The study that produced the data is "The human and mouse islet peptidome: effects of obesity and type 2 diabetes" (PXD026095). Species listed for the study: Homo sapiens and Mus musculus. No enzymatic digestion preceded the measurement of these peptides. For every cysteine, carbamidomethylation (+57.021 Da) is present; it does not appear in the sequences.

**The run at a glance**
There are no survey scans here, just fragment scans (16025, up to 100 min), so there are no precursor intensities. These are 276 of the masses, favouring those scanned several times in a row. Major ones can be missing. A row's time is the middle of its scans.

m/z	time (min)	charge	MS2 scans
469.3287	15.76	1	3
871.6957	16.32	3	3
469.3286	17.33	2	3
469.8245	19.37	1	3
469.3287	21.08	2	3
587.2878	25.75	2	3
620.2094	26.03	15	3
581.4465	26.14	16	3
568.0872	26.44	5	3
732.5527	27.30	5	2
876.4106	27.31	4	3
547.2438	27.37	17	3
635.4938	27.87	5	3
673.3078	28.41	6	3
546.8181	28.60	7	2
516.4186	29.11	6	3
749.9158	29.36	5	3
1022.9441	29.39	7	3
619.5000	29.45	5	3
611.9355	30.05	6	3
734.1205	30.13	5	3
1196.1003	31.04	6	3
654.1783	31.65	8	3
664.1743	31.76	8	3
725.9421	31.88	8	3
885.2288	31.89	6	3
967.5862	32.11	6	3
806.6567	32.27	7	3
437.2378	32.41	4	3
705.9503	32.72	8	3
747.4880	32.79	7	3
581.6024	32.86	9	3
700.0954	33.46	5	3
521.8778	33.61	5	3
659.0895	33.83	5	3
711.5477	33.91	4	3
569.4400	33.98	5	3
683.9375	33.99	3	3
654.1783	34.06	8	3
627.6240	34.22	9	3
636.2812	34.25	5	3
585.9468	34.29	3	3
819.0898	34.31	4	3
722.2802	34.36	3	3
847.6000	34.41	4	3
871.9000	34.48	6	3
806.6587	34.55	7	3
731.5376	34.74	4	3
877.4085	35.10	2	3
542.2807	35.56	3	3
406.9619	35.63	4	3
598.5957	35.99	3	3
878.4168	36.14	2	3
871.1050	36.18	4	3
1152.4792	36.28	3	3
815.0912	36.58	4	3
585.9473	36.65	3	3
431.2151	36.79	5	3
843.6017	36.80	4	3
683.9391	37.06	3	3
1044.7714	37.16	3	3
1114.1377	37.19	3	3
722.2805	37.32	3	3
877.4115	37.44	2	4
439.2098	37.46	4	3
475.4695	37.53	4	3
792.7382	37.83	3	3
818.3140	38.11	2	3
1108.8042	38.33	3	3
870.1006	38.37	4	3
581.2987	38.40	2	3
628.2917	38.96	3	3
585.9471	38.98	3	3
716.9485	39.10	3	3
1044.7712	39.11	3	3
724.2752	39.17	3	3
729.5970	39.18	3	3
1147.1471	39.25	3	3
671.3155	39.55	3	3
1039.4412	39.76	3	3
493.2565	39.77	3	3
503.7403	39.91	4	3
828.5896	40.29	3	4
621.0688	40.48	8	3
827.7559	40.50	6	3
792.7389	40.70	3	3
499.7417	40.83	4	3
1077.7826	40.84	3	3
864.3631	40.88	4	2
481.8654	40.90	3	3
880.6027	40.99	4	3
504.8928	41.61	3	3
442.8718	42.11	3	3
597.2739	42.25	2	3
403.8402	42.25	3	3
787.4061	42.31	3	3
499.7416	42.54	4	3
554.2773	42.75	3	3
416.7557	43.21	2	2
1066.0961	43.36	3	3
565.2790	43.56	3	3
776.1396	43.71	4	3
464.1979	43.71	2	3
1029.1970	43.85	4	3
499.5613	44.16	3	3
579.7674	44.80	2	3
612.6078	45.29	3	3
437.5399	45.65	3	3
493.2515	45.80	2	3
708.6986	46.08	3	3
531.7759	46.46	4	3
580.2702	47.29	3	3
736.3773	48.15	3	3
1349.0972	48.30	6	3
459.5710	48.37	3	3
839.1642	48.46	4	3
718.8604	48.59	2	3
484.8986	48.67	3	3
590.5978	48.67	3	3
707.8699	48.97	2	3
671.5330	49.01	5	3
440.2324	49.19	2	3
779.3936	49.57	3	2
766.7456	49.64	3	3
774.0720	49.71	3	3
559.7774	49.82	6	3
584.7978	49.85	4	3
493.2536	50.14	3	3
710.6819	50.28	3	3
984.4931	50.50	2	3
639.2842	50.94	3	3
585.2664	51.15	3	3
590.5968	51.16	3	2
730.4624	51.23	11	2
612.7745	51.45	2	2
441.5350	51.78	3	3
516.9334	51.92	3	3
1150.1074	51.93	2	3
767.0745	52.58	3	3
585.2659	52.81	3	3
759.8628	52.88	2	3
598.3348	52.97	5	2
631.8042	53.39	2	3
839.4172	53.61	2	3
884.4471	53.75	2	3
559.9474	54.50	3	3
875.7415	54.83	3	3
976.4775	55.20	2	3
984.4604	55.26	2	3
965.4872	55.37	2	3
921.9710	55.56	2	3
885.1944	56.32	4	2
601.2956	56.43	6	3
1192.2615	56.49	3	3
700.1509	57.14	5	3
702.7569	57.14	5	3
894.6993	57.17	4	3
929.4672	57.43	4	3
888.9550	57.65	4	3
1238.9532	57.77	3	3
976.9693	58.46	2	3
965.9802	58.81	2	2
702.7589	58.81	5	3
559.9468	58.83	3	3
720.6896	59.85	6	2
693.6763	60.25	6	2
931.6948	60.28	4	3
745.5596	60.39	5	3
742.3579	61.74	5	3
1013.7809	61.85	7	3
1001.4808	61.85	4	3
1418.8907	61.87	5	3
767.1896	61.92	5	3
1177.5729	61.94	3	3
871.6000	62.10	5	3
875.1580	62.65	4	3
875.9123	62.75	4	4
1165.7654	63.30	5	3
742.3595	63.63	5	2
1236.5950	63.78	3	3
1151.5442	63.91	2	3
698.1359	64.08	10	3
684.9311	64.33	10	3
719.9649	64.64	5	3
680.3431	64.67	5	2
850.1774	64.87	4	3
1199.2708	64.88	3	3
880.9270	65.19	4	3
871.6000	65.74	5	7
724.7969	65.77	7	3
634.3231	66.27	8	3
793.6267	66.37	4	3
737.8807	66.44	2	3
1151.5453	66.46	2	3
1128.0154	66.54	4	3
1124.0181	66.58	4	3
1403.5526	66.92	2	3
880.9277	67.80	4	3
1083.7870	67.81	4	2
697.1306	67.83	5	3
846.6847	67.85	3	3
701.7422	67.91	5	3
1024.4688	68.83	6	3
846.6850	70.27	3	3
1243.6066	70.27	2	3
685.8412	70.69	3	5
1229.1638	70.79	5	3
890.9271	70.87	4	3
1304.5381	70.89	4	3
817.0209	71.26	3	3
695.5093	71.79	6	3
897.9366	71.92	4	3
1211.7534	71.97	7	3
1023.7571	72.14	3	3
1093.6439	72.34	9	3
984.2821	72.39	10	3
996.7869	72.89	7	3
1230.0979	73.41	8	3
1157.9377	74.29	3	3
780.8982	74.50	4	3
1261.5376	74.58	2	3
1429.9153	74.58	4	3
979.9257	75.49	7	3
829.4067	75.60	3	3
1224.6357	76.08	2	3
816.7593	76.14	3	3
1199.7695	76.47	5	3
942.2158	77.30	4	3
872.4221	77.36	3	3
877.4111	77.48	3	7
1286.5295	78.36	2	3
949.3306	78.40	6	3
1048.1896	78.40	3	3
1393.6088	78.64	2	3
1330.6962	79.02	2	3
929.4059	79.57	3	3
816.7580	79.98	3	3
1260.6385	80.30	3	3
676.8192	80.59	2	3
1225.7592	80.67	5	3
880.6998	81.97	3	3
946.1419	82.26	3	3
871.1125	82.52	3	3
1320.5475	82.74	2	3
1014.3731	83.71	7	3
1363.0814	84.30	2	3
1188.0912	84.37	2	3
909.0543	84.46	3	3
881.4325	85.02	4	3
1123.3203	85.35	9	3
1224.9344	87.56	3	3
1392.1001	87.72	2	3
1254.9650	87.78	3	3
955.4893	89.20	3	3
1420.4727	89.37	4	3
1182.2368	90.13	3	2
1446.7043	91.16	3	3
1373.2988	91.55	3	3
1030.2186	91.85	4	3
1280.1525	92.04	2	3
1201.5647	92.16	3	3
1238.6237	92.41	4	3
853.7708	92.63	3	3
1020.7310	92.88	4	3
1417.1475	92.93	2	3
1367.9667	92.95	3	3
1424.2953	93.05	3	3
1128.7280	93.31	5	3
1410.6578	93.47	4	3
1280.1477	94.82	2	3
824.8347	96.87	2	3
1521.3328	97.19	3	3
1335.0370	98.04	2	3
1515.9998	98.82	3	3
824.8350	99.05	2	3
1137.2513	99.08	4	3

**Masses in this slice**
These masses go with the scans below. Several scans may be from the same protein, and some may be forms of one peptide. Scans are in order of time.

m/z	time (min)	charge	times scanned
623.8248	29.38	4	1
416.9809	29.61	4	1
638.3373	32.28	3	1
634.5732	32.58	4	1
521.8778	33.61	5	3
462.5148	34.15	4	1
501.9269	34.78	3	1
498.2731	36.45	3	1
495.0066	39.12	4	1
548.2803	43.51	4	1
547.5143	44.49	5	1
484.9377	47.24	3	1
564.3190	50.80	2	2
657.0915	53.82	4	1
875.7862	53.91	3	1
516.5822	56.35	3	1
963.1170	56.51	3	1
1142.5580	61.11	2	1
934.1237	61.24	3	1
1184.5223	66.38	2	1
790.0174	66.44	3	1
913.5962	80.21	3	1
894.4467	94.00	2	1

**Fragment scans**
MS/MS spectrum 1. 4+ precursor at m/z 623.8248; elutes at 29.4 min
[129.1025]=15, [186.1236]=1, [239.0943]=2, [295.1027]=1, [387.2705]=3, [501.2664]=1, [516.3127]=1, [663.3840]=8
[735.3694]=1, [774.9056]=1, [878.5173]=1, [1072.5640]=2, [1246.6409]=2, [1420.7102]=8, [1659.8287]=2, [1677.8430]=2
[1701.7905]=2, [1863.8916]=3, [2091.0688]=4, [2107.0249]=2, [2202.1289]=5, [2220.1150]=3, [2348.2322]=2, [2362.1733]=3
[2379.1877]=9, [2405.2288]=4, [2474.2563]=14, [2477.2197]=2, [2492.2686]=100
Peak identities: {"y(3)": 387.2705, "y(4)": 516.3127, "y(5)": 663.3840, "y(7)": 878.5173, "y(12)": 1420.7102, "y(13) 2+": 774.9056, "y(14)": 1677.8430, "y(16)": 1863.8916, "y(18)": 2091.0688, "y(19)": 2220.1150, "y(20)": 2348.2322, "y(21)": 2405.2288, "b(5)": 501.2664, "b(10)": 1072.5640, "b(16)": 1701.7905, "y(14)-H2O": 1659.8287, "y(19)-H2O": 2202.1289, "precursor 2+": 1246.6409, "precursor": 2492.2686}
Call: SGKEVKGEEKGENQNSKFEVRL - 99%
Source protein: Secretogranin-1 (Chgb, P16014, Mus musculus)

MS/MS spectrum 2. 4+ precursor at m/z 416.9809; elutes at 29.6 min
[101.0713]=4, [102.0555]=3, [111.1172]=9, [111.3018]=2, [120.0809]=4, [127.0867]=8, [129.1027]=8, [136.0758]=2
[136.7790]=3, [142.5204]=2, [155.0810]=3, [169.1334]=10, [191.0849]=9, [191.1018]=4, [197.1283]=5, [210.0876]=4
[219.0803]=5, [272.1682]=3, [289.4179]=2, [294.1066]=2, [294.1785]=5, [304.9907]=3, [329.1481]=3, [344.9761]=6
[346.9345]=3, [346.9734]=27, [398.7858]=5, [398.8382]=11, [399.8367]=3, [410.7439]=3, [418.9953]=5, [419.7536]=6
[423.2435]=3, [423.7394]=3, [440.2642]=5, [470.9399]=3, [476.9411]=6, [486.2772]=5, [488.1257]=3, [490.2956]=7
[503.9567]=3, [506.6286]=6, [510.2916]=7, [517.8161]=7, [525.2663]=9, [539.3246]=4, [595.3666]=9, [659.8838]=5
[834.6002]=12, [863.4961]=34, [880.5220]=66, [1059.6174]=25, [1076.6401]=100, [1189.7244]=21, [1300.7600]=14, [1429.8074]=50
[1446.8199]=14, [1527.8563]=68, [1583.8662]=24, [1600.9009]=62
Peak identities: {"y(2)": 272.1682, "y(8)": 880.5220, "y(8) 3+": 294.1785, "y(9) 2+": 490.2956, "y(10)": 1076.6401, "y(11)": 1189.7244, "y(11) 2+": 595.3666, "y(12) 2+": 659.8838, "y(12) 3+": 440.2642, "y(13)": 1446.8199, "y(14) 3+": 506.6286, "b(2)": 219.0803, "y(8)-NH3": 863.4961, "y(10)-NH3": 1059.6174, "y(12)-H2O": 1300.7600, "y(13)-NH3": 1429.8074, "b(2)-CH4SO": 155.0810, "b(5)-CH4SO": 525.2663, "a(2)": 191.0849, "PV-CO internal": 169.1334, "PV internal": 197.1283, "Q immonium": 101.0713, "E immonium": 102.0555}
Call: M[+15.9949]AQELPVPGRARAPR - 99%
Source protein: Receptor-type tyrosine-protein phosphatase-like N (Ptprn, Q60673, Mus musculus)

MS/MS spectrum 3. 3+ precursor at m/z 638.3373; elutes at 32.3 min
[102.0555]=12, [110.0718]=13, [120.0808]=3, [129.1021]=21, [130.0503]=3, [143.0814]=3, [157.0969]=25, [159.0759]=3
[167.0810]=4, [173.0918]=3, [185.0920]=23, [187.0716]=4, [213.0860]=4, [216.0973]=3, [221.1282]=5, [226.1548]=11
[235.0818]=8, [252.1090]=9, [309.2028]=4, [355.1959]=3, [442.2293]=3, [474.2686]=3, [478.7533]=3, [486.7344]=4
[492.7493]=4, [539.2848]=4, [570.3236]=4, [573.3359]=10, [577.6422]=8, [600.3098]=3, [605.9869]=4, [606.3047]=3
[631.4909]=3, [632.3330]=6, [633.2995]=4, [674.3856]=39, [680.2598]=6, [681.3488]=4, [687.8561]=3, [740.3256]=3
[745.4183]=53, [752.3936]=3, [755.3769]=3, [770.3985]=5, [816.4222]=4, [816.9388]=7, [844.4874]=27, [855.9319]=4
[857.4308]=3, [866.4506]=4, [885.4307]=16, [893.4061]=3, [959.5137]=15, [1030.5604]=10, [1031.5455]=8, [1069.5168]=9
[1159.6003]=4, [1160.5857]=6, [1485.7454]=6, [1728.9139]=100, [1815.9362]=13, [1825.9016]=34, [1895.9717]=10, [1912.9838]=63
Peak identities: {"y(4)": 474.2686, "y(5)": 573.3359, "y(6)": 674.3856, "y(7)": 745.4183, "y(8)": 844.4874, "y(9)": 959.5137, "y(10)": 1030.5604, "y(11)": 1159.6003, "y(13) 2+": 687.8561, "y(14) 2+": 752.3936, "y(15) 2+": 816.4222, "y(16)": 1728.9139, "y(17)": 1815.9362, "y(17) 3+": 605.9869, "b(2)": 185.0920, "b(5)": 539.2848, "b(8) 2+": 442.2293, "b(10)": 1069.5168, "y(1)-H2O": 130.0503, "y(2)-H2O": 187.0716, "y(14)-H2O": 1485.7454, "b(2)-H2O": 167.0810, "a(2)": 157.0969, "precursor-H2O 3+": 632.3330, "AT internal": 173.0918, "PK internal": 226.1548, "PKE internal": 355.1959, "PKESK internal": 570.3236, "E immonium": 102.0555}
Call: PSPKESKEADVATVRLGE - 99%
Source protein: Secretogranin-1 (Chgb, P16014, Mus musculus)

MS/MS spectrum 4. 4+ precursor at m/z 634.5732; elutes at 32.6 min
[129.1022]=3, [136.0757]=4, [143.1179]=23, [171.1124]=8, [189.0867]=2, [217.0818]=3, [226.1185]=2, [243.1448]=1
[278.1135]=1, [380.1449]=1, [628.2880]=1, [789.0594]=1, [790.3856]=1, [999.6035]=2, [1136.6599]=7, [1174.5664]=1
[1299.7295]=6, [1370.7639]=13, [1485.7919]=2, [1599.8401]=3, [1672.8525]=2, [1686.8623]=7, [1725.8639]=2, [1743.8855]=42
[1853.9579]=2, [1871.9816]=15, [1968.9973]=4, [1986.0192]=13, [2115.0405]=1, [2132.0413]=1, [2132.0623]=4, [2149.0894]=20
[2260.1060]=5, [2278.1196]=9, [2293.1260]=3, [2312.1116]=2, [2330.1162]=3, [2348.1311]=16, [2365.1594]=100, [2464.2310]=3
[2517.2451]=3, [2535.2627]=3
Peak identities: {"y(9)": 999.6035, "y(10)": 1136.6599, "y(11)": 1299.7295, "y(12)": 1370.7639, "y(13)": 1485.7919, "y(14)": 1599.8401, "y(15)": 1686.8623, "y(16)": 1743.8855, "y(17)": 1871.9816, "y(18)": 1986.0192, "y(19)": 2149.0894, "y(20)": 2278.1196, "y(21)": 2365.1594, "y(21) 3+": 789.0594, "y(22)": 2464.2310, "b(2)": 171.1124, "y(16)-H2O": 1725.8639, "y(17)-H2O": 1853.9579, "y(18)-NH3": 1968.9973, "y(19)-NH3": 2132.0623, "y(20)-H2O": 2260.1060, "y(21)-NH3": 2348.1311, "y(21)-NH3 2+": 1174.5664, "a(2)": 143.1179, "precursor": 2535.2627, "SE-CO internal": 189.0867, "SE internal": 217.0818, "NK internal": 243.1448, "YN internal": 278.1135, "SEY internal": 380.1449, "Y immonium": 136.0757}
Call: AVSEYNKGSNDAYHSRAIQVVRA - 99%
Source protein: Cystatin-C (Cst3, P21460, Mus musculus)

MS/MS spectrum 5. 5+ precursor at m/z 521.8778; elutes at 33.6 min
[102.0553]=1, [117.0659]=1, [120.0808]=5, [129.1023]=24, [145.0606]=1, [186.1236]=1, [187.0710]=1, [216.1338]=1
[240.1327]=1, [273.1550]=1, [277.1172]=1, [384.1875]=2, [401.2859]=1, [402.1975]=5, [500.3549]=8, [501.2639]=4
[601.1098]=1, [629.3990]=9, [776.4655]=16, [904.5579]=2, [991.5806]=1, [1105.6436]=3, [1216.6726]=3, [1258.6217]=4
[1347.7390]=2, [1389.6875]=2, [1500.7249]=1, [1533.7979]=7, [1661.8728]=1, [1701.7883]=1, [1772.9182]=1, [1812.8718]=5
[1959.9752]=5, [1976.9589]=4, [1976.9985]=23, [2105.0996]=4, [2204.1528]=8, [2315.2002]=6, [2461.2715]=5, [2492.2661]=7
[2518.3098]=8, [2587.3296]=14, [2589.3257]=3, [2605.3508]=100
Relative to scan 1, the neutral mass is about 113.08 Da heavier. Shared peaks include scan 1's b(5) and b(16). Moved by the same mass: scan 1's y(3) to 500.3549 (y(4) here), y(4) to 629.3990 (y(5) here), y(5) to 776.4655 (y(6) here), y(7) to 991.5806 (y(8) here), y(12) to 1533.7979 (y(13) here).
Peak identities: {"y(3)": 401.2859, "y(4)": 500.3549, "y(5)": 629.3990, "y(6)": 776.4655, "y(7)": 904.5579, "y(8)": 991.5806, "y(9)": 1105.6436, "y(11)": 1347.7390, "y(13)": 1533.7979, "y(14)": 1661.8728, "y(17)": 1976.9985, "y(18)": 2105.0996, "y(19)": 2204.1528, "y(21)": 2461.2715, "y(22)": 2518.3098, "b(2)": 145.0606, "b(3)": 273.1550, "b(4)": 402.1975, "b(5)": 501.2639, "b(12)": 1258.6217, "b(14)": 1500.7249, "b(16)": 1701.7883, "b(18)": 1976.9589, "y(10)-NH3": 1216.6726, "y(15)-H2O": 1772.9182, "y(20)-H2O": 2315.2002, "b(4)-H2O": 384.1875, "b(17)-NH3": 1812.8718, "a(2)": 117.0659, "precursor": 2605.3508, "GK internal": 186.1236, "GE internal": 187.0710, "SK internal": 216.1338, "FE internal": 277.1172, "E immonium": 102.0553, "F immonium": 120.0808}
Call: SGKEVKGEEKGENQNSKFEVRLL - 99%
Source protein: Secretogranin-1 (Chgb, P16014, Mus musculus)

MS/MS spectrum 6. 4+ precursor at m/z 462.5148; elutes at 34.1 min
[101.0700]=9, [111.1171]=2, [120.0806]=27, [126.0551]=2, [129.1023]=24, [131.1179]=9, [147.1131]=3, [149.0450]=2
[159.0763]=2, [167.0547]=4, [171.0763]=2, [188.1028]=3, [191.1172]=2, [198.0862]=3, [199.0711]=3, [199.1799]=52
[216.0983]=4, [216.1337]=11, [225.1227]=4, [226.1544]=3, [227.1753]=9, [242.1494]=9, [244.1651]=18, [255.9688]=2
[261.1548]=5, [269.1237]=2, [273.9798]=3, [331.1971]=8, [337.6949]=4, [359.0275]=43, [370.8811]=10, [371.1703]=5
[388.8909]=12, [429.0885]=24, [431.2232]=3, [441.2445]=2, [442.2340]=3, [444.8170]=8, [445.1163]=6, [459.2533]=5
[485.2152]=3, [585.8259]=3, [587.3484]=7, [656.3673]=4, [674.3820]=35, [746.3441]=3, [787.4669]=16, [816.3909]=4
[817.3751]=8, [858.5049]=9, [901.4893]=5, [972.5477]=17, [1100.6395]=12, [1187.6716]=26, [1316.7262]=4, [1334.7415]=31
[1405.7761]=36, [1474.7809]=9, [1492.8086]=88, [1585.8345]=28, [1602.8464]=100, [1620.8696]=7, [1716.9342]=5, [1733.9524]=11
Peak identities: {"y(1)": 147.1131, "y(2)": 244.1651, "y(3)": 331.1971, "y(4)": 459.2533, "y(5)": 587.3484, "y(6)": 674.3820, "y(6) 2+": 337.6949, "y(7)": 787.4669, "y(8)": 858.5049, "y(9)": 972.5477, "y(10)": 1100.6395, "y(11)": 1187.6716, "y(12)": 1334.7415, "y(13)": 1405.7761, "y(14)": 1492.8086, "y(15)": 1620.8696, "y(16)": 1733.9524, "b(2)": 227.1753, "y(1)-H2O": 129.1023, "y(2)-H2O": 226.1544, "y(4)-H2O": 441.2445, "y(4)-NH3": 442.2340, "y(6)-H2O": 656.3673, "y(11)-NH3 2+": 585.8259, "y(12)-H2O": 1316.7262, "y(15)-H2O": 1602.8464, "y(16)-NH3": 1716.9342, "a(2)": 199.1799, "SA internal": 159.0763, "QS-CO internal": 188.1028, "QS-H2O internal": 198.0862, "QS internal": 216.0983, "SK internal": 216.1337, "LQ internal": 242.1494, "SKQS internal": 431.2232, "Q immonium": 101.0700, "F immonium": 120.0806}
Call: LLQSAFSKNALSKQSPK - 99%
Source protein: Neuroendocrine convertase 1 (Pcsk1, P63239, Mus musculus)

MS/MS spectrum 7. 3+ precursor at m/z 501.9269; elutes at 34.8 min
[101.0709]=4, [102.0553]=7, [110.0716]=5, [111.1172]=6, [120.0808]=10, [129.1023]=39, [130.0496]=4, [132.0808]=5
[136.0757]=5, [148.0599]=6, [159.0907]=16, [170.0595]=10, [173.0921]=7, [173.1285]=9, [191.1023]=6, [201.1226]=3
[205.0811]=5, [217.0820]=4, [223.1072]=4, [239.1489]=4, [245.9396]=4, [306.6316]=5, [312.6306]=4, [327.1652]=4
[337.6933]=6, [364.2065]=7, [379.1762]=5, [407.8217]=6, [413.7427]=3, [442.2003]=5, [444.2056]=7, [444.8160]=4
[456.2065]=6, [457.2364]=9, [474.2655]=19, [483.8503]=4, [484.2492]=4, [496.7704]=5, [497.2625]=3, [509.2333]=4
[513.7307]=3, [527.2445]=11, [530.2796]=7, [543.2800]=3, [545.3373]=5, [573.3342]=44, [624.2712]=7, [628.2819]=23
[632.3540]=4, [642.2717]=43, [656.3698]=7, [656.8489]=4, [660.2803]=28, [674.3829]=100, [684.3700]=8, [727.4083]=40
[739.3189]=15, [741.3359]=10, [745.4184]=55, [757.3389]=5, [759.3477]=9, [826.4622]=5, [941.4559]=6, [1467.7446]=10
Compared with scan 3, the neutral mass is about 409.23 Da lighter. The peaks in common include that scan's y(4), y(5), y(6) and y(7). Moved by the same mass: that scan's b(10) to 660.2803 (b(6) here).
Peak identities: {"y(1)": 148.0599, "y(2)": 205.0811, "y(4)": 474.2655, "y(5)": 573.3342, "y(6)": 674.3829, "y(6) 2+": 337.6933, "y(7)": 745.4184, "b(2)": 217.0820, "b(3) 2+": 173.0921, "b(6)": 660.2803, "b(7)": 759.3477, "y(1)-H2O": 130.0496, "y(4)-NH3": 457.2364, "y(6)-H2O": 656.3698, "y(7)-H2O": 727.4083, "y(7)-H2O 2+": 364.2065, "y(8)-H2O 2+": 413.7427, "b(3)-H2O": 327.1652, "b(4)-H2O": 456.2065, "b(5)-H2O": 527.2445, "b(6)-H2O": 642.2717, "b(7)-H2O": 741.3359, "a(1)": 102.0553, "TV-CO internal": 173.1285, "TV internal": 201.1226, "KEAD internal": 444.2056}
Call: ESKEADVATVRLGE - 99%
Source protein: Secretogranin-1 (Chgb, P16014, Mus musculus)

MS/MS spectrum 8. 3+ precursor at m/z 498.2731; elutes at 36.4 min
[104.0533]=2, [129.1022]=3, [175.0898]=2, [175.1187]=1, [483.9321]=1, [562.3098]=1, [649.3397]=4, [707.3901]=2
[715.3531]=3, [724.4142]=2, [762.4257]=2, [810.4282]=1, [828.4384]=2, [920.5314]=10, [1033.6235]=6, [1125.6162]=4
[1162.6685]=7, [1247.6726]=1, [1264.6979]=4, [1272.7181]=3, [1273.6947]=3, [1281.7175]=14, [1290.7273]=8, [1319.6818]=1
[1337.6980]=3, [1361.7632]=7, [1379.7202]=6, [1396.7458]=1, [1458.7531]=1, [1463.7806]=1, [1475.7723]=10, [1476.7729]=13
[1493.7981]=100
Peak identities: {"y(7)": 724.4142, "y(9)": 920.5314, "y(10)": 1033.6235, "y(11)": 1162.6685, "y(12)": 1290.7273, "y(13)": 1361.7632, "y(7)-NH3": 707.3901, "y(12)-H2O": 1272.7181, "y(12)-NH3": 1273.6947, "a(2)": 175.0898, "M immonium": 104.0533}
Call: MAQELPVPGRARAP - 90%
Source protein: Receptor-type tyrosine-protein phosphatase-like N (Ptprn, Q60673, Mus musculus)

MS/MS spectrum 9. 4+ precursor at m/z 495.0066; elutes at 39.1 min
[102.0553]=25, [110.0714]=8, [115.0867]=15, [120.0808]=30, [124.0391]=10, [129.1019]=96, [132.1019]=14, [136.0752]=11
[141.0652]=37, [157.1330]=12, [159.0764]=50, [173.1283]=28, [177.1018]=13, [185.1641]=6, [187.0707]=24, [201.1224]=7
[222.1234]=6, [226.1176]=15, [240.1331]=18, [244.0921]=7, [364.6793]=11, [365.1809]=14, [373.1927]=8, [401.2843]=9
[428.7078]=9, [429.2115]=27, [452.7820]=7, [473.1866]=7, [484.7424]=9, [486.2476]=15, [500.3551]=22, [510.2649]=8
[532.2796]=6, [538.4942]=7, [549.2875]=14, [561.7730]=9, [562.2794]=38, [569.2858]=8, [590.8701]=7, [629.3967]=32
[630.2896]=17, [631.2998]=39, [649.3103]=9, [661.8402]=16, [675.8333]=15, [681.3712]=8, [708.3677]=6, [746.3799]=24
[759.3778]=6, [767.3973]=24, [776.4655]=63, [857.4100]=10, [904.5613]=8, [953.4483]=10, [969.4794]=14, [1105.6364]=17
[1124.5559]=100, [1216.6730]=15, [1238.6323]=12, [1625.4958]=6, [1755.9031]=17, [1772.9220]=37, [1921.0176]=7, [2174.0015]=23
Compared with scan 5, the neutral mass is about 628.36 Da lighter. The peaks in common include that scan's y(3), y(4), y(5), y(6), y(7) and y(9).
Peak identities: {"y(1)": 132.1019, "y(3)": 401.2843, "y(4)": 500.3551, "y(5)": 629.3967, "y(6)": 776.4655, "y(7)": 904.5613, "y(7) 2+": 452.7820, "y(9)": 1105.6364, "y(13) 2+": 767.3973, "b(2)": 187.0707, "y(10)-NH3": 1216.6730, "y(15)-H2O": 1772.9220, "a(2)": 159.0764, "KGEN internal": 429.2115, "E immonium": 102.0553, "F immonium": 120.0808}
Call: GEEKGENQNSKFEVRLL - 99%
Source protein: Secretogranin-1 (Chgb, P16014, Mus musculus)

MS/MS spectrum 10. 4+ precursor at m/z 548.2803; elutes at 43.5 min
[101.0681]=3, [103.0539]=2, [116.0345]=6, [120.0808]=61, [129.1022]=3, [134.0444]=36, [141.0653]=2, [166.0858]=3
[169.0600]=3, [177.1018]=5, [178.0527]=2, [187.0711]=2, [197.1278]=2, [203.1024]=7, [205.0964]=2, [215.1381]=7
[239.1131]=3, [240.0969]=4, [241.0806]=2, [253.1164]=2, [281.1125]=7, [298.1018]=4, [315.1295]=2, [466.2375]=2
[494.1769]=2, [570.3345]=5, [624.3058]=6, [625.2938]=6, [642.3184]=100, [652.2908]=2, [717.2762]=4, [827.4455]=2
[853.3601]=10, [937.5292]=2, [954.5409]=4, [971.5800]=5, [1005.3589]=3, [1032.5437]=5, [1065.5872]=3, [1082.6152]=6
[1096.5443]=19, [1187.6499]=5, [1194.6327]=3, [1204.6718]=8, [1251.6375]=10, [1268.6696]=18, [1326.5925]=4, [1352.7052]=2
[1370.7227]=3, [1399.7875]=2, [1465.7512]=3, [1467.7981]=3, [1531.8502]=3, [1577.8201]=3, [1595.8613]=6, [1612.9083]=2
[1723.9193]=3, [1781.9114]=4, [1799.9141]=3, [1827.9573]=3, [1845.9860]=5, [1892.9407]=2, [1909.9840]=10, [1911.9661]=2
Peak identities: {"y(1)": 134.0444, "y(2)": 281.1125, "b(5)": 642.3184, "b(12)": 1467.7981, "b(13)": 1595.8613, "b(14)": 1723.9193, "b(16)": 1909.9840, "y(1)-H2O": 116.0345, "b(5)-H2O": 624.3058, "b(5)-NH3": 625.2938, "b(16)-CH4SO": 1845.9860, "EG-H2O internal": 169.0600, "GF-CO internal": 177.1018, "EG internal": 187.0711, "GF internal": 205.0964, "QEG internal": 315.1295, "F immonium": 120.0808}
Call: QLERDPRIKM[+15.9949]ALQQEGFD - 90%
Source protein: Neuroendocrine convertase 2 (Pcsk2, P21661, Mus musculus)

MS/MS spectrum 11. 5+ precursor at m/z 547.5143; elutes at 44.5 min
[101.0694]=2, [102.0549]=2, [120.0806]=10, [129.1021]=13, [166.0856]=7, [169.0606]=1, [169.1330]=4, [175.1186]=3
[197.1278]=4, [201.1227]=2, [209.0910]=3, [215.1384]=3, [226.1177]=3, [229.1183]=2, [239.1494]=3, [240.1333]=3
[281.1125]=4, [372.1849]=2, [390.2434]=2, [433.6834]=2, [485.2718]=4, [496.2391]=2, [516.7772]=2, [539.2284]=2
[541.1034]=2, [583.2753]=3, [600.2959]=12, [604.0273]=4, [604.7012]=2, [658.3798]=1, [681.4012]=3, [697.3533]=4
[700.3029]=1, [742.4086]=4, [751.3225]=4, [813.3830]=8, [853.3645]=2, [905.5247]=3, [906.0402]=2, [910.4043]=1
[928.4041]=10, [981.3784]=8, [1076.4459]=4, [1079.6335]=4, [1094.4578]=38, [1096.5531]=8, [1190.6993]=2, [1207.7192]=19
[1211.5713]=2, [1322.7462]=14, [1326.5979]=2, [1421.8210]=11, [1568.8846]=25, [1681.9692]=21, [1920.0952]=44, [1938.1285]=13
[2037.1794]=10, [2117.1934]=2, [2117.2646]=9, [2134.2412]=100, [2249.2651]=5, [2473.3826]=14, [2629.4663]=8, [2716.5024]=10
Peak identities: {"y(1)": 175.1186, "y(3)": 390.2434, "y(5)": 681.4012, "y(8)": 1079.6335, "y(9)": 1207.7192, "y(10)": 1322.7462, "y(11)": 1421.8210, "y(12)": 1568.8846, "y(13)": 1681.9692, "y(14) 2+": 905.5247, "y(14) 3+": 604.0273, "y(15)": 1938.1285, "y(16)": 2037.1794, "y(17)": 2134.2412, "y(18)": 2249.2651, "b(3)": 372.1849, "b(4)": 485.2718, "b(5)": 600.2959, "b(6)": 697.3533, "y(9)-NH3": 1190.6993, "y(15)-H2O": 1920.0952, "y(17)-NH3": 2117.1934, "y(20)-H2O": 2473.3826, "b(2)-NH3": 226.1177, "b(5)-NH3": 583.2753, "PV-CO internal": 169.1330, "PV internal": 197.1278, "LD-CO internal": 201.1227, "LD internal": 229.1183, "Q immonium": 101.0694, "E immonium": 102.0549, "F immonium": 120.0806}
Call: NKELDPVQKLFVDKIREYKSKR - 98%
Source protein: ATP synthase peripheral stalk subunit F6, mitochondrial (Atp5pf, P97450, Mus musculus)

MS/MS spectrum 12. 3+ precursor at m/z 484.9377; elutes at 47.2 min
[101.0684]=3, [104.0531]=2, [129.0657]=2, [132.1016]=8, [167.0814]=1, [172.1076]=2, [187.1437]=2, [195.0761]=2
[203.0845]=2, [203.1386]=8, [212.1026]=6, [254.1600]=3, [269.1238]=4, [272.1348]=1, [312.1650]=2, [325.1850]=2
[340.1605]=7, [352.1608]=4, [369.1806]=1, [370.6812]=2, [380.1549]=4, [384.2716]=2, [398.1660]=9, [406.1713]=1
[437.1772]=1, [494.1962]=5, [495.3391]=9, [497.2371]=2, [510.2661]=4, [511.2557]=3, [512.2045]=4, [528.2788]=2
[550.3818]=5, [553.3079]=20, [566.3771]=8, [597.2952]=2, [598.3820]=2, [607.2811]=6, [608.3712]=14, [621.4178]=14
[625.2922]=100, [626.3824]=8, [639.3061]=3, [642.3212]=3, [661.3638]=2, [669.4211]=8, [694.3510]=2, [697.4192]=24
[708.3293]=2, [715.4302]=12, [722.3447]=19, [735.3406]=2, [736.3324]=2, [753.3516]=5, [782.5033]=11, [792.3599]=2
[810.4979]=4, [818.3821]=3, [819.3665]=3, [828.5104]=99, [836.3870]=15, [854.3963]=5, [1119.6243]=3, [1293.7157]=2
Peak identities: {"y(1)": 132.1016, "y(2)": 203.1386, "y(7)": 828.5104, "b(4)": 510.2661, "b(5)": 625.2922, "b(6)": 722.3447, "b(9)": 1119.6243, "b(5)-H2O": 607.2811, "a(5)": 597.2952, "a(6)": 694.3510, "MA internal": 203.0845, "PR internal": 254.1600, "RD internal": 272.1348, "PRIK internal": 495.3391, "PRIKM internal": 626.3824, "PRIKMA internal": 697.4192, "M immonium": 104.0531}
Call: [-17.0265]-QLERDPRIKMAL - 99%
Source protein: Neuroendocrine convertase 2 (Pcsk2, P21661, Mus musculus)

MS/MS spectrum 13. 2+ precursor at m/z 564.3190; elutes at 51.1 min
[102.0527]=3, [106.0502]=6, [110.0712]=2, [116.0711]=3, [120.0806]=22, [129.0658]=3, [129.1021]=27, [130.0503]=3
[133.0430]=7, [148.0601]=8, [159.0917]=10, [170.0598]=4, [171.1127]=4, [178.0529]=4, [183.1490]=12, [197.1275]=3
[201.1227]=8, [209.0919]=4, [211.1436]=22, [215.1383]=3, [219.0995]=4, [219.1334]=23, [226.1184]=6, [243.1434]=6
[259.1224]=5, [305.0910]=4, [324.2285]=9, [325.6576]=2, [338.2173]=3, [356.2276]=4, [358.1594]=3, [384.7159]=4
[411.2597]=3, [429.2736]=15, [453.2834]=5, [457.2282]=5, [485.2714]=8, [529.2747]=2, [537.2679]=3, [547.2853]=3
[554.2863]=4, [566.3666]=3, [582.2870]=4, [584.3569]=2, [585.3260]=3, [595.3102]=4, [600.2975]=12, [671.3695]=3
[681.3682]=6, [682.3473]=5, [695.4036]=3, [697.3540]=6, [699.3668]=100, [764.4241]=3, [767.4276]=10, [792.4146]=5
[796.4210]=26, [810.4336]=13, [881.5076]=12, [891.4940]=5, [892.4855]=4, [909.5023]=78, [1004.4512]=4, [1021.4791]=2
Peak identities: {"y(1)": 106.0502, "y(2)": 219.1334, "y(4)": 429.2736, "b(2)": 243.1434, "b(3)": 356.2276, "b(4)": 485.2714, "b(5)": 600.2975, "b(6)": 699.3668, "b(7)": 796.4210, "b(8)": 909.5023, "y(2)-H2O": 201.1227, "y(4)-H2O": 411.2597, "b(2)-NH3": 226.1184, "b(3)-H2O": 338.2173, "b(5)-H2O": 582.2870, "b(6)-NH3": 682.3473, "b(8)-H2O": 891.4940, "b(8)-NH3": 892.4855, "a(6)": 671.3695, "a(8)": 881.5076, "PL-CO internal": 183.1490, "VP internal": 197.1275, "PL internal": 211.1436, "PLL internal": 324.2285, "LED internal": 358.1594, "LEDV internal": 457.2282}
Call: NKLEDVPLLS - 99%
Source protein: Urocortin-3 (Ucn3, Q924A4, Mus musculus)

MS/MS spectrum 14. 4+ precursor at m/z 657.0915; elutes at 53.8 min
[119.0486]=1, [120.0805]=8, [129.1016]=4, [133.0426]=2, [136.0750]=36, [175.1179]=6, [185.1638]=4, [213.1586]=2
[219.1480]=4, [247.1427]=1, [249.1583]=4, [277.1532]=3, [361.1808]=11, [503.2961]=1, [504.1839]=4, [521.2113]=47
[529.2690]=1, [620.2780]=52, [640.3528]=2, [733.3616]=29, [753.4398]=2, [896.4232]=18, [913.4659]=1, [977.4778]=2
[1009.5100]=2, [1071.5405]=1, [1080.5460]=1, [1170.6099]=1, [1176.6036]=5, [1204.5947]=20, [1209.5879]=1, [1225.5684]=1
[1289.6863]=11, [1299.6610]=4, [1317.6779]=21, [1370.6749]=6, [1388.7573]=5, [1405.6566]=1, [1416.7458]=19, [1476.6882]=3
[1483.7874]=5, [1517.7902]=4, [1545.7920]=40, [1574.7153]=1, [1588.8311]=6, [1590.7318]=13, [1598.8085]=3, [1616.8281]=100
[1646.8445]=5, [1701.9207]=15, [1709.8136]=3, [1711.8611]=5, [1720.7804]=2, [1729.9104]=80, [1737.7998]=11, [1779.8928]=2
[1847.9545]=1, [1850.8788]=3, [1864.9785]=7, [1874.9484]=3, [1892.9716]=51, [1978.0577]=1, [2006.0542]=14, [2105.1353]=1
Peak identities: {"y(1)": 175.1179, "y(3)": 361.1808, "y(4)": 521.2113, "y(5)": 620.2780, "y(6)": 733.3616, "y(7)": 896.4232, "y(8)": 1009.5100, "y(9)": 1080.5460, "y(10)": 1209.5879, "b(2)": 247.1427, "b(4)": 503.2961, "b(5)": 640.3528, "b(6)": 753.4398, "b(7)": 913.4659, "b(10)": 1204.5947, "b(11)": 1317.6779, "b(12)": 1416.7458, "b(13)": 1545.7920, "b(14)": 1616.8281, "b(15)": 1729.9104, "b(16)": 1892.9716, "b(17)": 2006.0542, "b(18)": 2105.1353, "y(4)-NH3": 504.1839, "b(11)-H2O": 1299.6610, "b(14)-H2O": 1598.8085, "b(16)-H2O": 1874.9484, "a(2)": 219.1480, "a(10)": 1176.6036, "a(11)": 1289.6863, "a(12)": 1388.7573, "a(13)": 1517.7902, "a(14)": 1588.8311, "a(15)": 1701.9207, "a(16)": 1864.9785, "a(17)": 1978.0577, "LV-CO internal": 185.1638, "LV internal": 213.1586, "LY-CO internal": 249.1583, "LY internal": 277.1532, "F immonium": 120.0805, "C(cam) immonium": 133.0426, "Y immonium": 136.0750}
Call: FVKQHLCGPHLVEALYLVCGER - 99%
Source protein: Insulin-1 (Ins1, P01325, Mus musculus)
Probable second peptide in the scan: KCNTATCATQRLANFLV (3+, m/z 656.66): b(12) 1405.6566, b(13) 1476.6882, b(14) 1590.7318, b(15) 1737.7998, b(16) 1850.8788

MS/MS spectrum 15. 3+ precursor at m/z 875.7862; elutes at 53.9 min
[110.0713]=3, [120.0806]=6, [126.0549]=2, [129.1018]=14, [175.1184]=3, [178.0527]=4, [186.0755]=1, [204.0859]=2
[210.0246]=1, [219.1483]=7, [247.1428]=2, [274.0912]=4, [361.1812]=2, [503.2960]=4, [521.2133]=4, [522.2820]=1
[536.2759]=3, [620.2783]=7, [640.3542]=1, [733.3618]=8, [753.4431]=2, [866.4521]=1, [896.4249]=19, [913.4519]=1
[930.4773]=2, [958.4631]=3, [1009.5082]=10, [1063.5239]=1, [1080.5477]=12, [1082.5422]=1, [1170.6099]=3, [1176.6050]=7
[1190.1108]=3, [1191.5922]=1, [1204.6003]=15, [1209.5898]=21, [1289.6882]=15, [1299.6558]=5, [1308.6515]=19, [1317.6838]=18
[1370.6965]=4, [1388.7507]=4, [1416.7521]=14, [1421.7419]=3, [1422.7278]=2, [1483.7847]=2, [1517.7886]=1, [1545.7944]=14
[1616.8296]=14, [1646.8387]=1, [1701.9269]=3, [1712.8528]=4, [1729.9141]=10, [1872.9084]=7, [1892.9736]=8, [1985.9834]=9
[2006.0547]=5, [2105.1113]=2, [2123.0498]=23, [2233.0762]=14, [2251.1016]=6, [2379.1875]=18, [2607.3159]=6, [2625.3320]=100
The same neutral mass as scan 14, at another charge and at about the same time. Recurring here: that scan's y(3), y(4), y(5), y(6), y(7), y(8), y(9) and y(10).
Peak identities: {"y(1)": 175.1184, "y(3)": 361.1812, "y(4)": 521.2133, "y(5)": 620.2783, "y(6)": 733.3618, "y(7)": 896.4249, "y(8)": 1009.5082, "y(9)": 1080.5477, "y(10)": 1209.5898, "y(11)": 1308.6515, "y(12)": 1421.7419, "y(16)": 1872.9084, "y(17)": 1985.9834, "y(18)": 2123.0498, "y(19)": 2251.1016, "y(20)": 2379.1875, "y(20) 2+": 1190.1108, "b(2)": 247.1428, "b(4)": 503.2960, "b(5)": 640.3542, "b(6)": 753.4431, "b(10)": 1204.6003, "b(11)": 1317.6838, "b(12)": 1416.7521, "b(13)": 1545.7944, "b(14)": 1616.8296, "b(15)": 1729.9141, "b(16)": 1892.9736, "b(17)": 2006.0547, "b(18)": 2105.1113, "y(9)-NH3": 1063.5239, "y(19)-H2O": 2233.0762, "a(2)": 219.1483, "a(10)": 1176.6050, "a(11)": 1289.6882, "a(12)": 1388.7507, "a(15)": 1701.9269, "precursor": 2625.3320, "H immonium": 110.0713, "F immonium": 120.0806}
Call: FVKQHLCGPHLVEALYLVCGER - 99%
Source protein: Insulin-1 (Ins1, P01325, Mus musculus)

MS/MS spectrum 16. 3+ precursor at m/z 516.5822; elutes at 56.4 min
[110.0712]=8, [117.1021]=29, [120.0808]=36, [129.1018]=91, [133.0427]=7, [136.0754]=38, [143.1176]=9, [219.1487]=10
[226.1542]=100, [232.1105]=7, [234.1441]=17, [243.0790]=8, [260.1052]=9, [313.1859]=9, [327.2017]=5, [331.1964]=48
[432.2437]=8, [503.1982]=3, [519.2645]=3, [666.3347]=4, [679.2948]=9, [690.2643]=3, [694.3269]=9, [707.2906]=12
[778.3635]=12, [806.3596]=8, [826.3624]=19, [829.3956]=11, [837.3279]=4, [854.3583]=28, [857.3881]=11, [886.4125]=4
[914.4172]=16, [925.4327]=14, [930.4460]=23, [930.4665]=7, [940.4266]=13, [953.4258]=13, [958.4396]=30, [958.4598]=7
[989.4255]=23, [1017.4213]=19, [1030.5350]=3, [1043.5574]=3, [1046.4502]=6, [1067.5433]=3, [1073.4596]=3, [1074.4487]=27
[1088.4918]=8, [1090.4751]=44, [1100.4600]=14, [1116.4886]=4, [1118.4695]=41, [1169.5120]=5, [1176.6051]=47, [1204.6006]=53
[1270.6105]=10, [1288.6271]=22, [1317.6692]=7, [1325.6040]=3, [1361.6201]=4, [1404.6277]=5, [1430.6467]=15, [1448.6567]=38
Peak identities: {"y(2)": 234.1441, "y(3)": 331.1964, "y(4)": 432.2437, "y(11)": 1288.6271, "y(12)": 1448.6567, "b(2)": 260.1052, "b(7)": 806.3596, "b(8)": 953.4258, "b(9)": 1116.4886, "y(3)-H2O": 313.1859, "y(11)-H2O": 1270.6105, "y(12)-H2O": 1430.6467, "a(2)": 232.1105, "a(7)": 778.3635, "a(8)": 925.4327, "a(9)": 1088.4918, "TPK internal": 327.2017, "CGER internal": 503.1982, "F immonium": 120.0808, "C(cam) immonium": 133.0427, "Y immonium": 136.0754}
Call: VCGERGFFYTPKS - 99%
Source protein: Insulin-1 (Ins1, P01325, Mus musculus)

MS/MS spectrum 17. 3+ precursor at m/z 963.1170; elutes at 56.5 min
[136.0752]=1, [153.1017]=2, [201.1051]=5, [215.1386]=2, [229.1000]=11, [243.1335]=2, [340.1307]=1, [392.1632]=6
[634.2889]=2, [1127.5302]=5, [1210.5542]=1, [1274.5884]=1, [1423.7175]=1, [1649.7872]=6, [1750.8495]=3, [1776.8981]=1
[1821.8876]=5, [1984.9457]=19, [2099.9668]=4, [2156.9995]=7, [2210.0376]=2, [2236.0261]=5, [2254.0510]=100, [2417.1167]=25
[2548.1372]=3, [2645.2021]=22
Peak identities: {"y(11)": 1423.7175, "y(14)": 1750.8495, "y(15)": 1821.8876, "y(16)": 1984.9457, "y(17)": 2099.9668, "y(18)": 2156.9995, "y(19)": 2254.0510, "y(19) 2+": 1127.5302, "y(20)": 2417.1167, "y(21)": 2548.1372, "y(21) 2+": 1274.5884, "y(22)": 2645.2021, "b(2)": 243.1335, "b(5)": 634.2889, "y(19)-H2O": 2236.0261, "a(2)": 215.1386, "PM-CO internal": 201.1051, "PM internal": 229.1000, "PMY internal": 392.1632, "Y immonium": 136.0752}
Call: LEPMYPGDYATPEQMAQYETQLRR - 90%
Source protein: Pancreatic polypeptide prohormone (Ppy, P10601, Mus musculus)

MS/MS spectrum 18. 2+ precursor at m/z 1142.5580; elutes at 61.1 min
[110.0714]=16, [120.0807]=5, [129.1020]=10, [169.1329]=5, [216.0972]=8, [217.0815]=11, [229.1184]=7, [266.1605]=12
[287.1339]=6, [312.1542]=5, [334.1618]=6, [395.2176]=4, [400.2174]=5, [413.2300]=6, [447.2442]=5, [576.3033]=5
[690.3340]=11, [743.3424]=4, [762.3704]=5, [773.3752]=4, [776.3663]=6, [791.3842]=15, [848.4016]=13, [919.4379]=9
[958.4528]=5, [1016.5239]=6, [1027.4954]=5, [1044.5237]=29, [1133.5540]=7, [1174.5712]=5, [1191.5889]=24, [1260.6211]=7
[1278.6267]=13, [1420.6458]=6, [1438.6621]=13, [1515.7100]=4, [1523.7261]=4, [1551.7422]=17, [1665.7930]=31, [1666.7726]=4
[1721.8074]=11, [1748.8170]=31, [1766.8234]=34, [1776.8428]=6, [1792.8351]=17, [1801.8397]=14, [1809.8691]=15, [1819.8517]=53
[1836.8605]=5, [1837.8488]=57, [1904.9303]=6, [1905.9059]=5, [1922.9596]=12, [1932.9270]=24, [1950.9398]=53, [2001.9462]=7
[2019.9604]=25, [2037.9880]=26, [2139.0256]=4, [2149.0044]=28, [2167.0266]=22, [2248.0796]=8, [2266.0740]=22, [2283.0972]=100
Peak identities: {"y(3)": 334.1618, "y(4)": 447.2442, "b(2)": 266.1605, "b(3)": 413.2300, "b(5)": 690.3340, "b(6)": 791.3842, "b(7)": 848.4016, "b(9)": 1044.5237, "b(10)": 1191.5889, "b(11)": 1278.6267, "b(12)": 1438.6621, "b(13)": 1551.7422, "b(13) 2+": 776.3663, "b(14)": 1665.7930, "b(15)": 1766.8234, "b(16)": 1837.8488, "b(16) 2+": 919.4379, "b(17)": 1950.9398, "b(18)": 2037.9880, "b(19)": 2167.0266, "y(2)-H2O": 229.1184, "y(18)-NH3": 2001.9462, "b(3)-H2O": 395.2176, "b(6)-H2O": 773.3752, "b(9)-NH3": 1027.4954, "b(10)-NH3": 1174.5712, "b(11)-H2O": 1260.6211, "b(12)-H2O": 1420.6458, "b(15)-H2O": 1748.8170, "b(16)-H2O": 1819.8517, "b(17)-H2O": 1932.9270, "b(18)-H2O": 2019.9604, "b(19)-H2O": 2149.0044, "a(9)": 1016.5239, "a(16)": 1809.8691, "a(17)": 1922.9596, "a(19)": 2139.0256, "precursor-H2O 2+": 1133.5540, "NT internal": 216.0972, "SE internal": 217.0815, "NTA internal": 287.1339, "LNTA internal": 400.2174, "H immonium": 110.0714, "F immonium": 120.0807}
Call: HKFYNTGPVFSCLNTALSEV - 99%
Source protein: Urocortin-3 (Ucn3, Q924A4, Mus musculus)

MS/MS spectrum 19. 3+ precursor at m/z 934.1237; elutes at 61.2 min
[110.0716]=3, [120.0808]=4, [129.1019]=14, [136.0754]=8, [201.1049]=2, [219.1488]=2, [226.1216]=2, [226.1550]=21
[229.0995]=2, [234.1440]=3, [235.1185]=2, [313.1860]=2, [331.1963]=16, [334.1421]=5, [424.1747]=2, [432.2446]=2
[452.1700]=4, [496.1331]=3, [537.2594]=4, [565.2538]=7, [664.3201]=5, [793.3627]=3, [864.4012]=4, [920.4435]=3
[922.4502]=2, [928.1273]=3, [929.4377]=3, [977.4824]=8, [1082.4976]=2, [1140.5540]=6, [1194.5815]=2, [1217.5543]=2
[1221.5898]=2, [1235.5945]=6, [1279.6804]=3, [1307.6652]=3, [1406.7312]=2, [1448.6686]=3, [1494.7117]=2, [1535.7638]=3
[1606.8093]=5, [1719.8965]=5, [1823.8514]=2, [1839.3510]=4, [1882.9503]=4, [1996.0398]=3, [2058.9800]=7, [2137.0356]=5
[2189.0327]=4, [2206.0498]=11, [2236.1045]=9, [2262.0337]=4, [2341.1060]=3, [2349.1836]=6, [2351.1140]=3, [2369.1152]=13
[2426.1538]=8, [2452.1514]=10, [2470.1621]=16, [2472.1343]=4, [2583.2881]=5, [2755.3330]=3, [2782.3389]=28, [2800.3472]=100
Compared with scan 16, the neutral mass is about 1252.62 Da heavier. Recurring here: that scan's y(2), y(3), y(4) and y(12). Shifted by that mass: scan 16's b(7) to 2058.9800 (b(18) here), b(8) to 2206.0498 (b(19) here), b(9) to 2369.1152 (b(20) here).
Peak identities: {"y(2)": 234.1440, "y(3)": 331.1963, "y(4)": 432.2446, "y(12)": 1448.6686, "y(18)": 2137.0356, "y(19)": 2236.1045, "y(20)": 2349.1836, "y(22)": 2583.2881, "b(4)": 452.1700, "b(5)": 565.2538, "b(6)": 664.3201, "b(7)": 793.3627, "b(8)": 864.4012, "b(9)": 977.4824, "b(10)": 1140.5540, "b(18)": 2058.9800, "b(19)": 2206.0498, "b(20)": 2369.1152, "b(21)": 2470.1621, "b(21) 2+": 1235.5945, "y(3)-H2O": 313.1860, "y(8)-NH3": 929.4377, "b(13)-H2O": 1494.7117, "b(19)-NH3": 2189.0327, "b(20)-H2O": 2351.1140, "b(21)-H2O": 2452.1514, "a(4)": 424.1747, "a(5)": 537.2594, "a(20)": 2341.1060, "precursor": 2800.3472, "PK internal": 226.1550, "PH internal": 235.1185, "H immonium": 110.0716, "F immonium": 120.0808, "Y immonium": 136.0754}
Call: CGPHLVEALYLVCGERGFFYTPKS - 99%
Source protein: Insulin-1 (Ins1, P01325, Mus musculus)

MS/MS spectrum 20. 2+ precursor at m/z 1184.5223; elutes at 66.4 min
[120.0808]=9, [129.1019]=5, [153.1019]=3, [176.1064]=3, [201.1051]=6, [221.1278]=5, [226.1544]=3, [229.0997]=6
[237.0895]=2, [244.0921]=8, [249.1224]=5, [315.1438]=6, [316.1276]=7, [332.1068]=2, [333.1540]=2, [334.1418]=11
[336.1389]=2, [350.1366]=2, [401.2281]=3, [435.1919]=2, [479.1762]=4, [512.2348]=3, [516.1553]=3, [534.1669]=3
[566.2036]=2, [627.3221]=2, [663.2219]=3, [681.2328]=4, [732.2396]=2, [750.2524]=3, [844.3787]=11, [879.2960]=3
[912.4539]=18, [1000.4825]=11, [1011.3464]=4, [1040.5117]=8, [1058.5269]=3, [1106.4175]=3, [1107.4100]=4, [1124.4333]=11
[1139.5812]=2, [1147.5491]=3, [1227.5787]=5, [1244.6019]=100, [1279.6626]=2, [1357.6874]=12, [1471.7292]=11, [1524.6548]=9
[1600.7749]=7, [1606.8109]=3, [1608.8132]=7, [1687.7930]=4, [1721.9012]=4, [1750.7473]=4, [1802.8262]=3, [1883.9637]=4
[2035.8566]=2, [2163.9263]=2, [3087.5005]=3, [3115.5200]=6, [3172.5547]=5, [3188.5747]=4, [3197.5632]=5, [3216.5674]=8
Peak identities: {"y(2)": 333.1540, "y(7)": 844.3787, "y(8)": 1000.4825, "y(9)": 1147.5491, "y(10)": 1244.6019, "y(11)": 1357.6874, "y(12)": 1471.7292, "y(13)": 1600.7749, "y(14)": 1687.7930, "y(15)": 1802.8262, "b(2)": 249.1224, "b(4)": 479.1762, "b(5)": 566.2036, "b(6)": 681.2328, "b(9)": 1011.3464, "b(10)": 1124.4333, "b(13)": 1524.6548, "b(15)": 1750.7473, "b(19)": 2163.9263, "y(2)-H2O": 315.1438, "y(2)-NH3": 316.1276, "y(10)-NH3": 1227.5787, "b(6)-H2O": 663.2219, "b(7)-H2O": 750.2524, "b(8)-H2O": 879.2960, "b(10)-H2O": 1106.4175, "b(10)-NH3": 1107.4100, "a(2)": 221.1278, "EN internal": 244.0921, "TDD internal": 332.1068, "PFR internal": 401.2281, "PEGLD internal": 512.2348, "PFRPE internal": 627.3221, "F immonium": 120.0808}
Call: FTDDSDSENLPFRPEGLDQW - 99%
Source protein: Peptide YY (Pyy, Q9EPS2, Mus musculus)

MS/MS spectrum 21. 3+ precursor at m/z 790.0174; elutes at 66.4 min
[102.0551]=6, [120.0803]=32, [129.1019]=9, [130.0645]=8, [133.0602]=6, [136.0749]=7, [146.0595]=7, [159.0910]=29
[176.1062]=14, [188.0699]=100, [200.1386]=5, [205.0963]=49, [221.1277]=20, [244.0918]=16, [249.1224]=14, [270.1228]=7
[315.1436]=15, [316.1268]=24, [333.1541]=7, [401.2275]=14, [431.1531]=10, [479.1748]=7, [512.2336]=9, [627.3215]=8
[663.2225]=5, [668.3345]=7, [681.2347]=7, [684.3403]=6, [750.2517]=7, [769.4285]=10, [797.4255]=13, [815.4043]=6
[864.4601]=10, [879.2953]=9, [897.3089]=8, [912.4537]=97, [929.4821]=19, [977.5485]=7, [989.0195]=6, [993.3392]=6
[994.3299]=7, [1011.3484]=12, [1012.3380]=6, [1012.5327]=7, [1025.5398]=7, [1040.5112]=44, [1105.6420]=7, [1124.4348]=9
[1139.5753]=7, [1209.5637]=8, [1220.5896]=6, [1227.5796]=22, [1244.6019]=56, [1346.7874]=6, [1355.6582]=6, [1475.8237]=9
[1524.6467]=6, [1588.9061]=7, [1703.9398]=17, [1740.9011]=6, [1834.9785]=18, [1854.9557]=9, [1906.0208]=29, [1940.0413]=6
Same neutral mass as scan 20, in a different charge state and at about the same time. Recurring here: scan 20's b(2), b(4), b(6), b(9), b(10), b(13), y(2) and y(10).
Peak identities: {"y(1)": 205.0963, "y(2)": 333.1541, "y(10)": 1244.6019, "b(2)": 249.1224, "b(4)": 479.1748, "b(6)": 681.2347, "b(8)": 897.3089, "b(9)": 1011.3484, "b(10)": 1124.4348, "b(13)": 1524.6467, "y(2)-H2O": 315.1436, "y(2)-NH3": 316.1268, "y(3)-NH3": 431.1531, "y(10)-NH3": 1227.5796, "b(6)-H2O": 663.2225, "b(7)-H2O": 750.2517, "b(8)-H2O": 879.2953, "b(9)-H2O": 993.3392, "b(9)-NH3": 994.3299, "a(2)": 221.1277, "PFR internal": 401.2275, "PEGLD internal": 512.2336, "PFRPE internal": 627.3215, "PFRPEG internal": 684.3403, "E immonium": 102.0551, "F immonium": 120.0803, "W immonium": 159.0910}
Call: FTDDSDSENLPFRPEGLDQW - 90%
Source protein: Peptide YY (Pyy, Q9EPS2, Mus musculus)

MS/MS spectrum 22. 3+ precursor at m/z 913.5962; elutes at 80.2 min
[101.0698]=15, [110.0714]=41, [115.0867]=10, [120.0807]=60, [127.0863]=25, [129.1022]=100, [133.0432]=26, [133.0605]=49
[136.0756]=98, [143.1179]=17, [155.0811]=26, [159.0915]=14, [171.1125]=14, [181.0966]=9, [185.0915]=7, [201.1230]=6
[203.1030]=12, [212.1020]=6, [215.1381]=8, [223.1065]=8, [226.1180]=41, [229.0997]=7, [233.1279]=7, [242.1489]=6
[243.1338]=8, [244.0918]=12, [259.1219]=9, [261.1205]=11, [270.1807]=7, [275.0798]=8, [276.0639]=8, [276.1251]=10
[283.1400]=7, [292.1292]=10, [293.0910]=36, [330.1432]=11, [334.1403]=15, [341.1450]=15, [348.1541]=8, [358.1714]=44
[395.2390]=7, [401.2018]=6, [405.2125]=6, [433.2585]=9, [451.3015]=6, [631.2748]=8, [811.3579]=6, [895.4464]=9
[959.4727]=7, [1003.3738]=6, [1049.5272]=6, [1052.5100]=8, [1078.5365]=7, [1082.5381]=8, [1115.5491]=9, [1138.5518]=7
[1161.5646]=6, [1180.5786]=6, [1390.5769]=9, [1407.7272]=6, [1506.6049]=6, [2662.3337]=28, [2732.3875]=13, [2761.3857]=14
Peak identities: none
Call: no confident match

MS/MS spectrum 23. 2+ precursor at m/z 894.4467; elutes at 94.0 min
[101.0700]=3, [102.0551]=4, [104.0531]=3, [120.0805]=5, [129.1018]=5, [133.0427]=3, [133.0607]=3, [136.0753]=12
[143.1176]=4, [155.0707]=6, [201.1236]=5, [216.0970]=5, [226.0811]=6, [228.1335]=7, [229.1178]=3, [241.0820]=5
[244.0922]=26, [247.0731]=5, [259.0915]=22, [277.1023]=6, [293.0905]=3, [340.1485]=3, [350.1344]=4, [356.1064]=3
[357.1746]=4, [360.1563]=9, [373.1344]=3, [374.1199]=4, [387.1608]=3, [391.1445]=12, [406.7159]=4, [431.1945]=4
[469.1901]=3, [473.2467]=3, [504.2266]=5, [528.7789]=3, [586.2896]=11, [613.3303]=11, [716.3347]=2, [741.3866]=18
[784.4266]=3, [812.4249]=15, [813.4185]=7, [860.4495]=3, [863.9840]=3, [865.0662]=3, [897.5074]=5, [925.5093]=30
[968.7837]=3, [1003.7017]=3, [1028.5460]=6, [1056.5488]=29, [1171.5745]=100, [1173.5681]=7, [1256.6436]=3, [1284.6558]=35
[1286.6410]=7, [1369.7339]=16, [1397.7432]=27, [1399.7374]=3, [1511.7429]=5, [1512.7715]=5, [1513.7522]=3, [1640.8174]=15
Peak identities: {"y(2)": 277.1023, "y(3)": 391.1445, "y(4)": 504.2266, "b(3)": 387.1608, "b(5)": 613.3303, "b(6)": 741.3866, "b(7)": 812.4249, "b(7) 2+": 406.7159, "b(8)": 925.5093, "b(9)": 1056.5488, "b(9) 2+": 528.7789, "b(10)": 1171.5745, "b(10) 2+": 586.2896, "b(11)": 1284.6558, "b(12)": 1397.7432, "b(14)": 1640.8174, "y(2)-H2O": 259.0915, "y(3)-H2O": 373.1344, "y(3)-NH3": 374.1199, "a(7)": 784.4266, "a(8)": 897.5074, "a(9)": 1028.5460, "DI-CO internal": 201.1236, "NE-CO internal": 216.0970, "NE-H2O internal": 226.0811, "LN internal": 228.1335, "DI internal": 229.1178, "NE internal": 244.0922, "MD internal": 247.0731, "LNE internal": 357.1746, "LMD internal": 360.1563, "ALMD internal": 431.1945, "Q immonium": 101.0700, "E immonium": 102.0551, "M immonium": 104.0531}
Call: DDRLLQALMDILNEE - 99%
Source protein: Neuroendocrine convertase 1 (Pcsk1, P63239, Mus musculus)

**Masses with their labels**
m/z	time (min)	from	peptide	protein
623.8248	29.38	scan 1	SGKEVKGEEKGENQNSKFEVRL	Chgb
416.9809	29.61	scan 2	M[+15.9949]AQELPVPGRARAPR	Ptprn
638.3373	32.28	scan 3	PSPKESKEADVATVRLGE	Chgb
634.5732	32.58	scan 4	AVSEYNKGSNDAYHSRAIQVVRA	Cst3
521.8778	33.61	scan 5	SGKEVKGEEKGENQNSKFEVRLL	Chgb
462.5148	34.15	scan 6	LLQSAFSKNALSKQSPK	Pcsk1
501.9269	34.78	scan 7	ESKEADVATVRLGE	Chgb
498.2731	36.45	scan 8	MAQELPVPGRARAP	Ptprn
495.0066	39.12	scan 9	GEEKGENQNSKFEVRLL	Chgb
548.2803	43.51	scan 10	QLERDPRIKM[+15.9949]ALQQEGFD	Pcsk2
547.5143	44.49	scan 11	NKELDPVQKLFVDKIREYKSKR	Atp5pf
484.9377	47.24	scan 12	[-17.0265]-QLERDPRIKMAL	Pcsk2
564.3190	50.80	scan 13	NKLEDVPLLS	Ucn3
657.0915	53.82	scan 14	FVKQHLCGPHLVEALYLVCGER	Ins1
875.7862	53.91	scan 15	FVKQHLCGPHLVEALYLVCGER	Ins1
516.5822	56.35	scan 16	VCGERGFFYTPKS	Ins1
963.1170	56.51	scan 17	LEPMYPGDYATPEQMAQYETQLRR	Ppy
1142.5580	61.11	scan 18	HKFYNTGPVFSCLNTALSEV	Ucn3
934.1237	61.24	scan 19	CGPHLVEALYLVCGERGFFYTPKS	Ins1
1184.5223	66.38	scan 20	FTDDSDSENLPFRPEGLDQW	Pyy
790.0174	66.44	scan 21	FTDDSDSENLPFRPEGLDQW	Pyy
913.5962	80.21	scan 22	no label	-
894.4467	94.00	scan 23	DDRLLQALMDILNEE	Pcsk1

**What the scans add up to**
- Scans 1, 3, 5, 7 and 9: 5 peptides of Secretogranin-1 (Chgb, P16014, Mus musculus). These scans cover residues 64-86 and 313-330 of its 677 residues.
- Scans 2 and 8: 2 peptides of Receptor-type tyrosine-protein phosphatase-like N (Ptprn, Q60673, Mus musculus). These scans cover residues 281-295 of its 979 residues.
- Scans 6 and 23: 2 peptides of Neuroendocrine convertase 1 (Pcsk1, P63239, Mus musculus). These scans cover residues 670-686 and 738-752 of its 753 residues.
- Scans 10 and 12: 2 peptides of Neuroendocrine convertase 2 (Pcsk2, P21661, Mus musculus). These scans cover residues 87-104 of its 637 residues.
- Scans 13 and 18: 2 peptides of Urocortin-3 (Ucn3, Q924A4, Mus musculus). These scans cover residues 24-43 and 46-55 of its 164 residues.
- Scans 14, 15, 16 and 19: 3 peptides of Insulin-1 (Ins1, P01325, Mus musculus). These scans cover residues 25-54 of its 108 residues.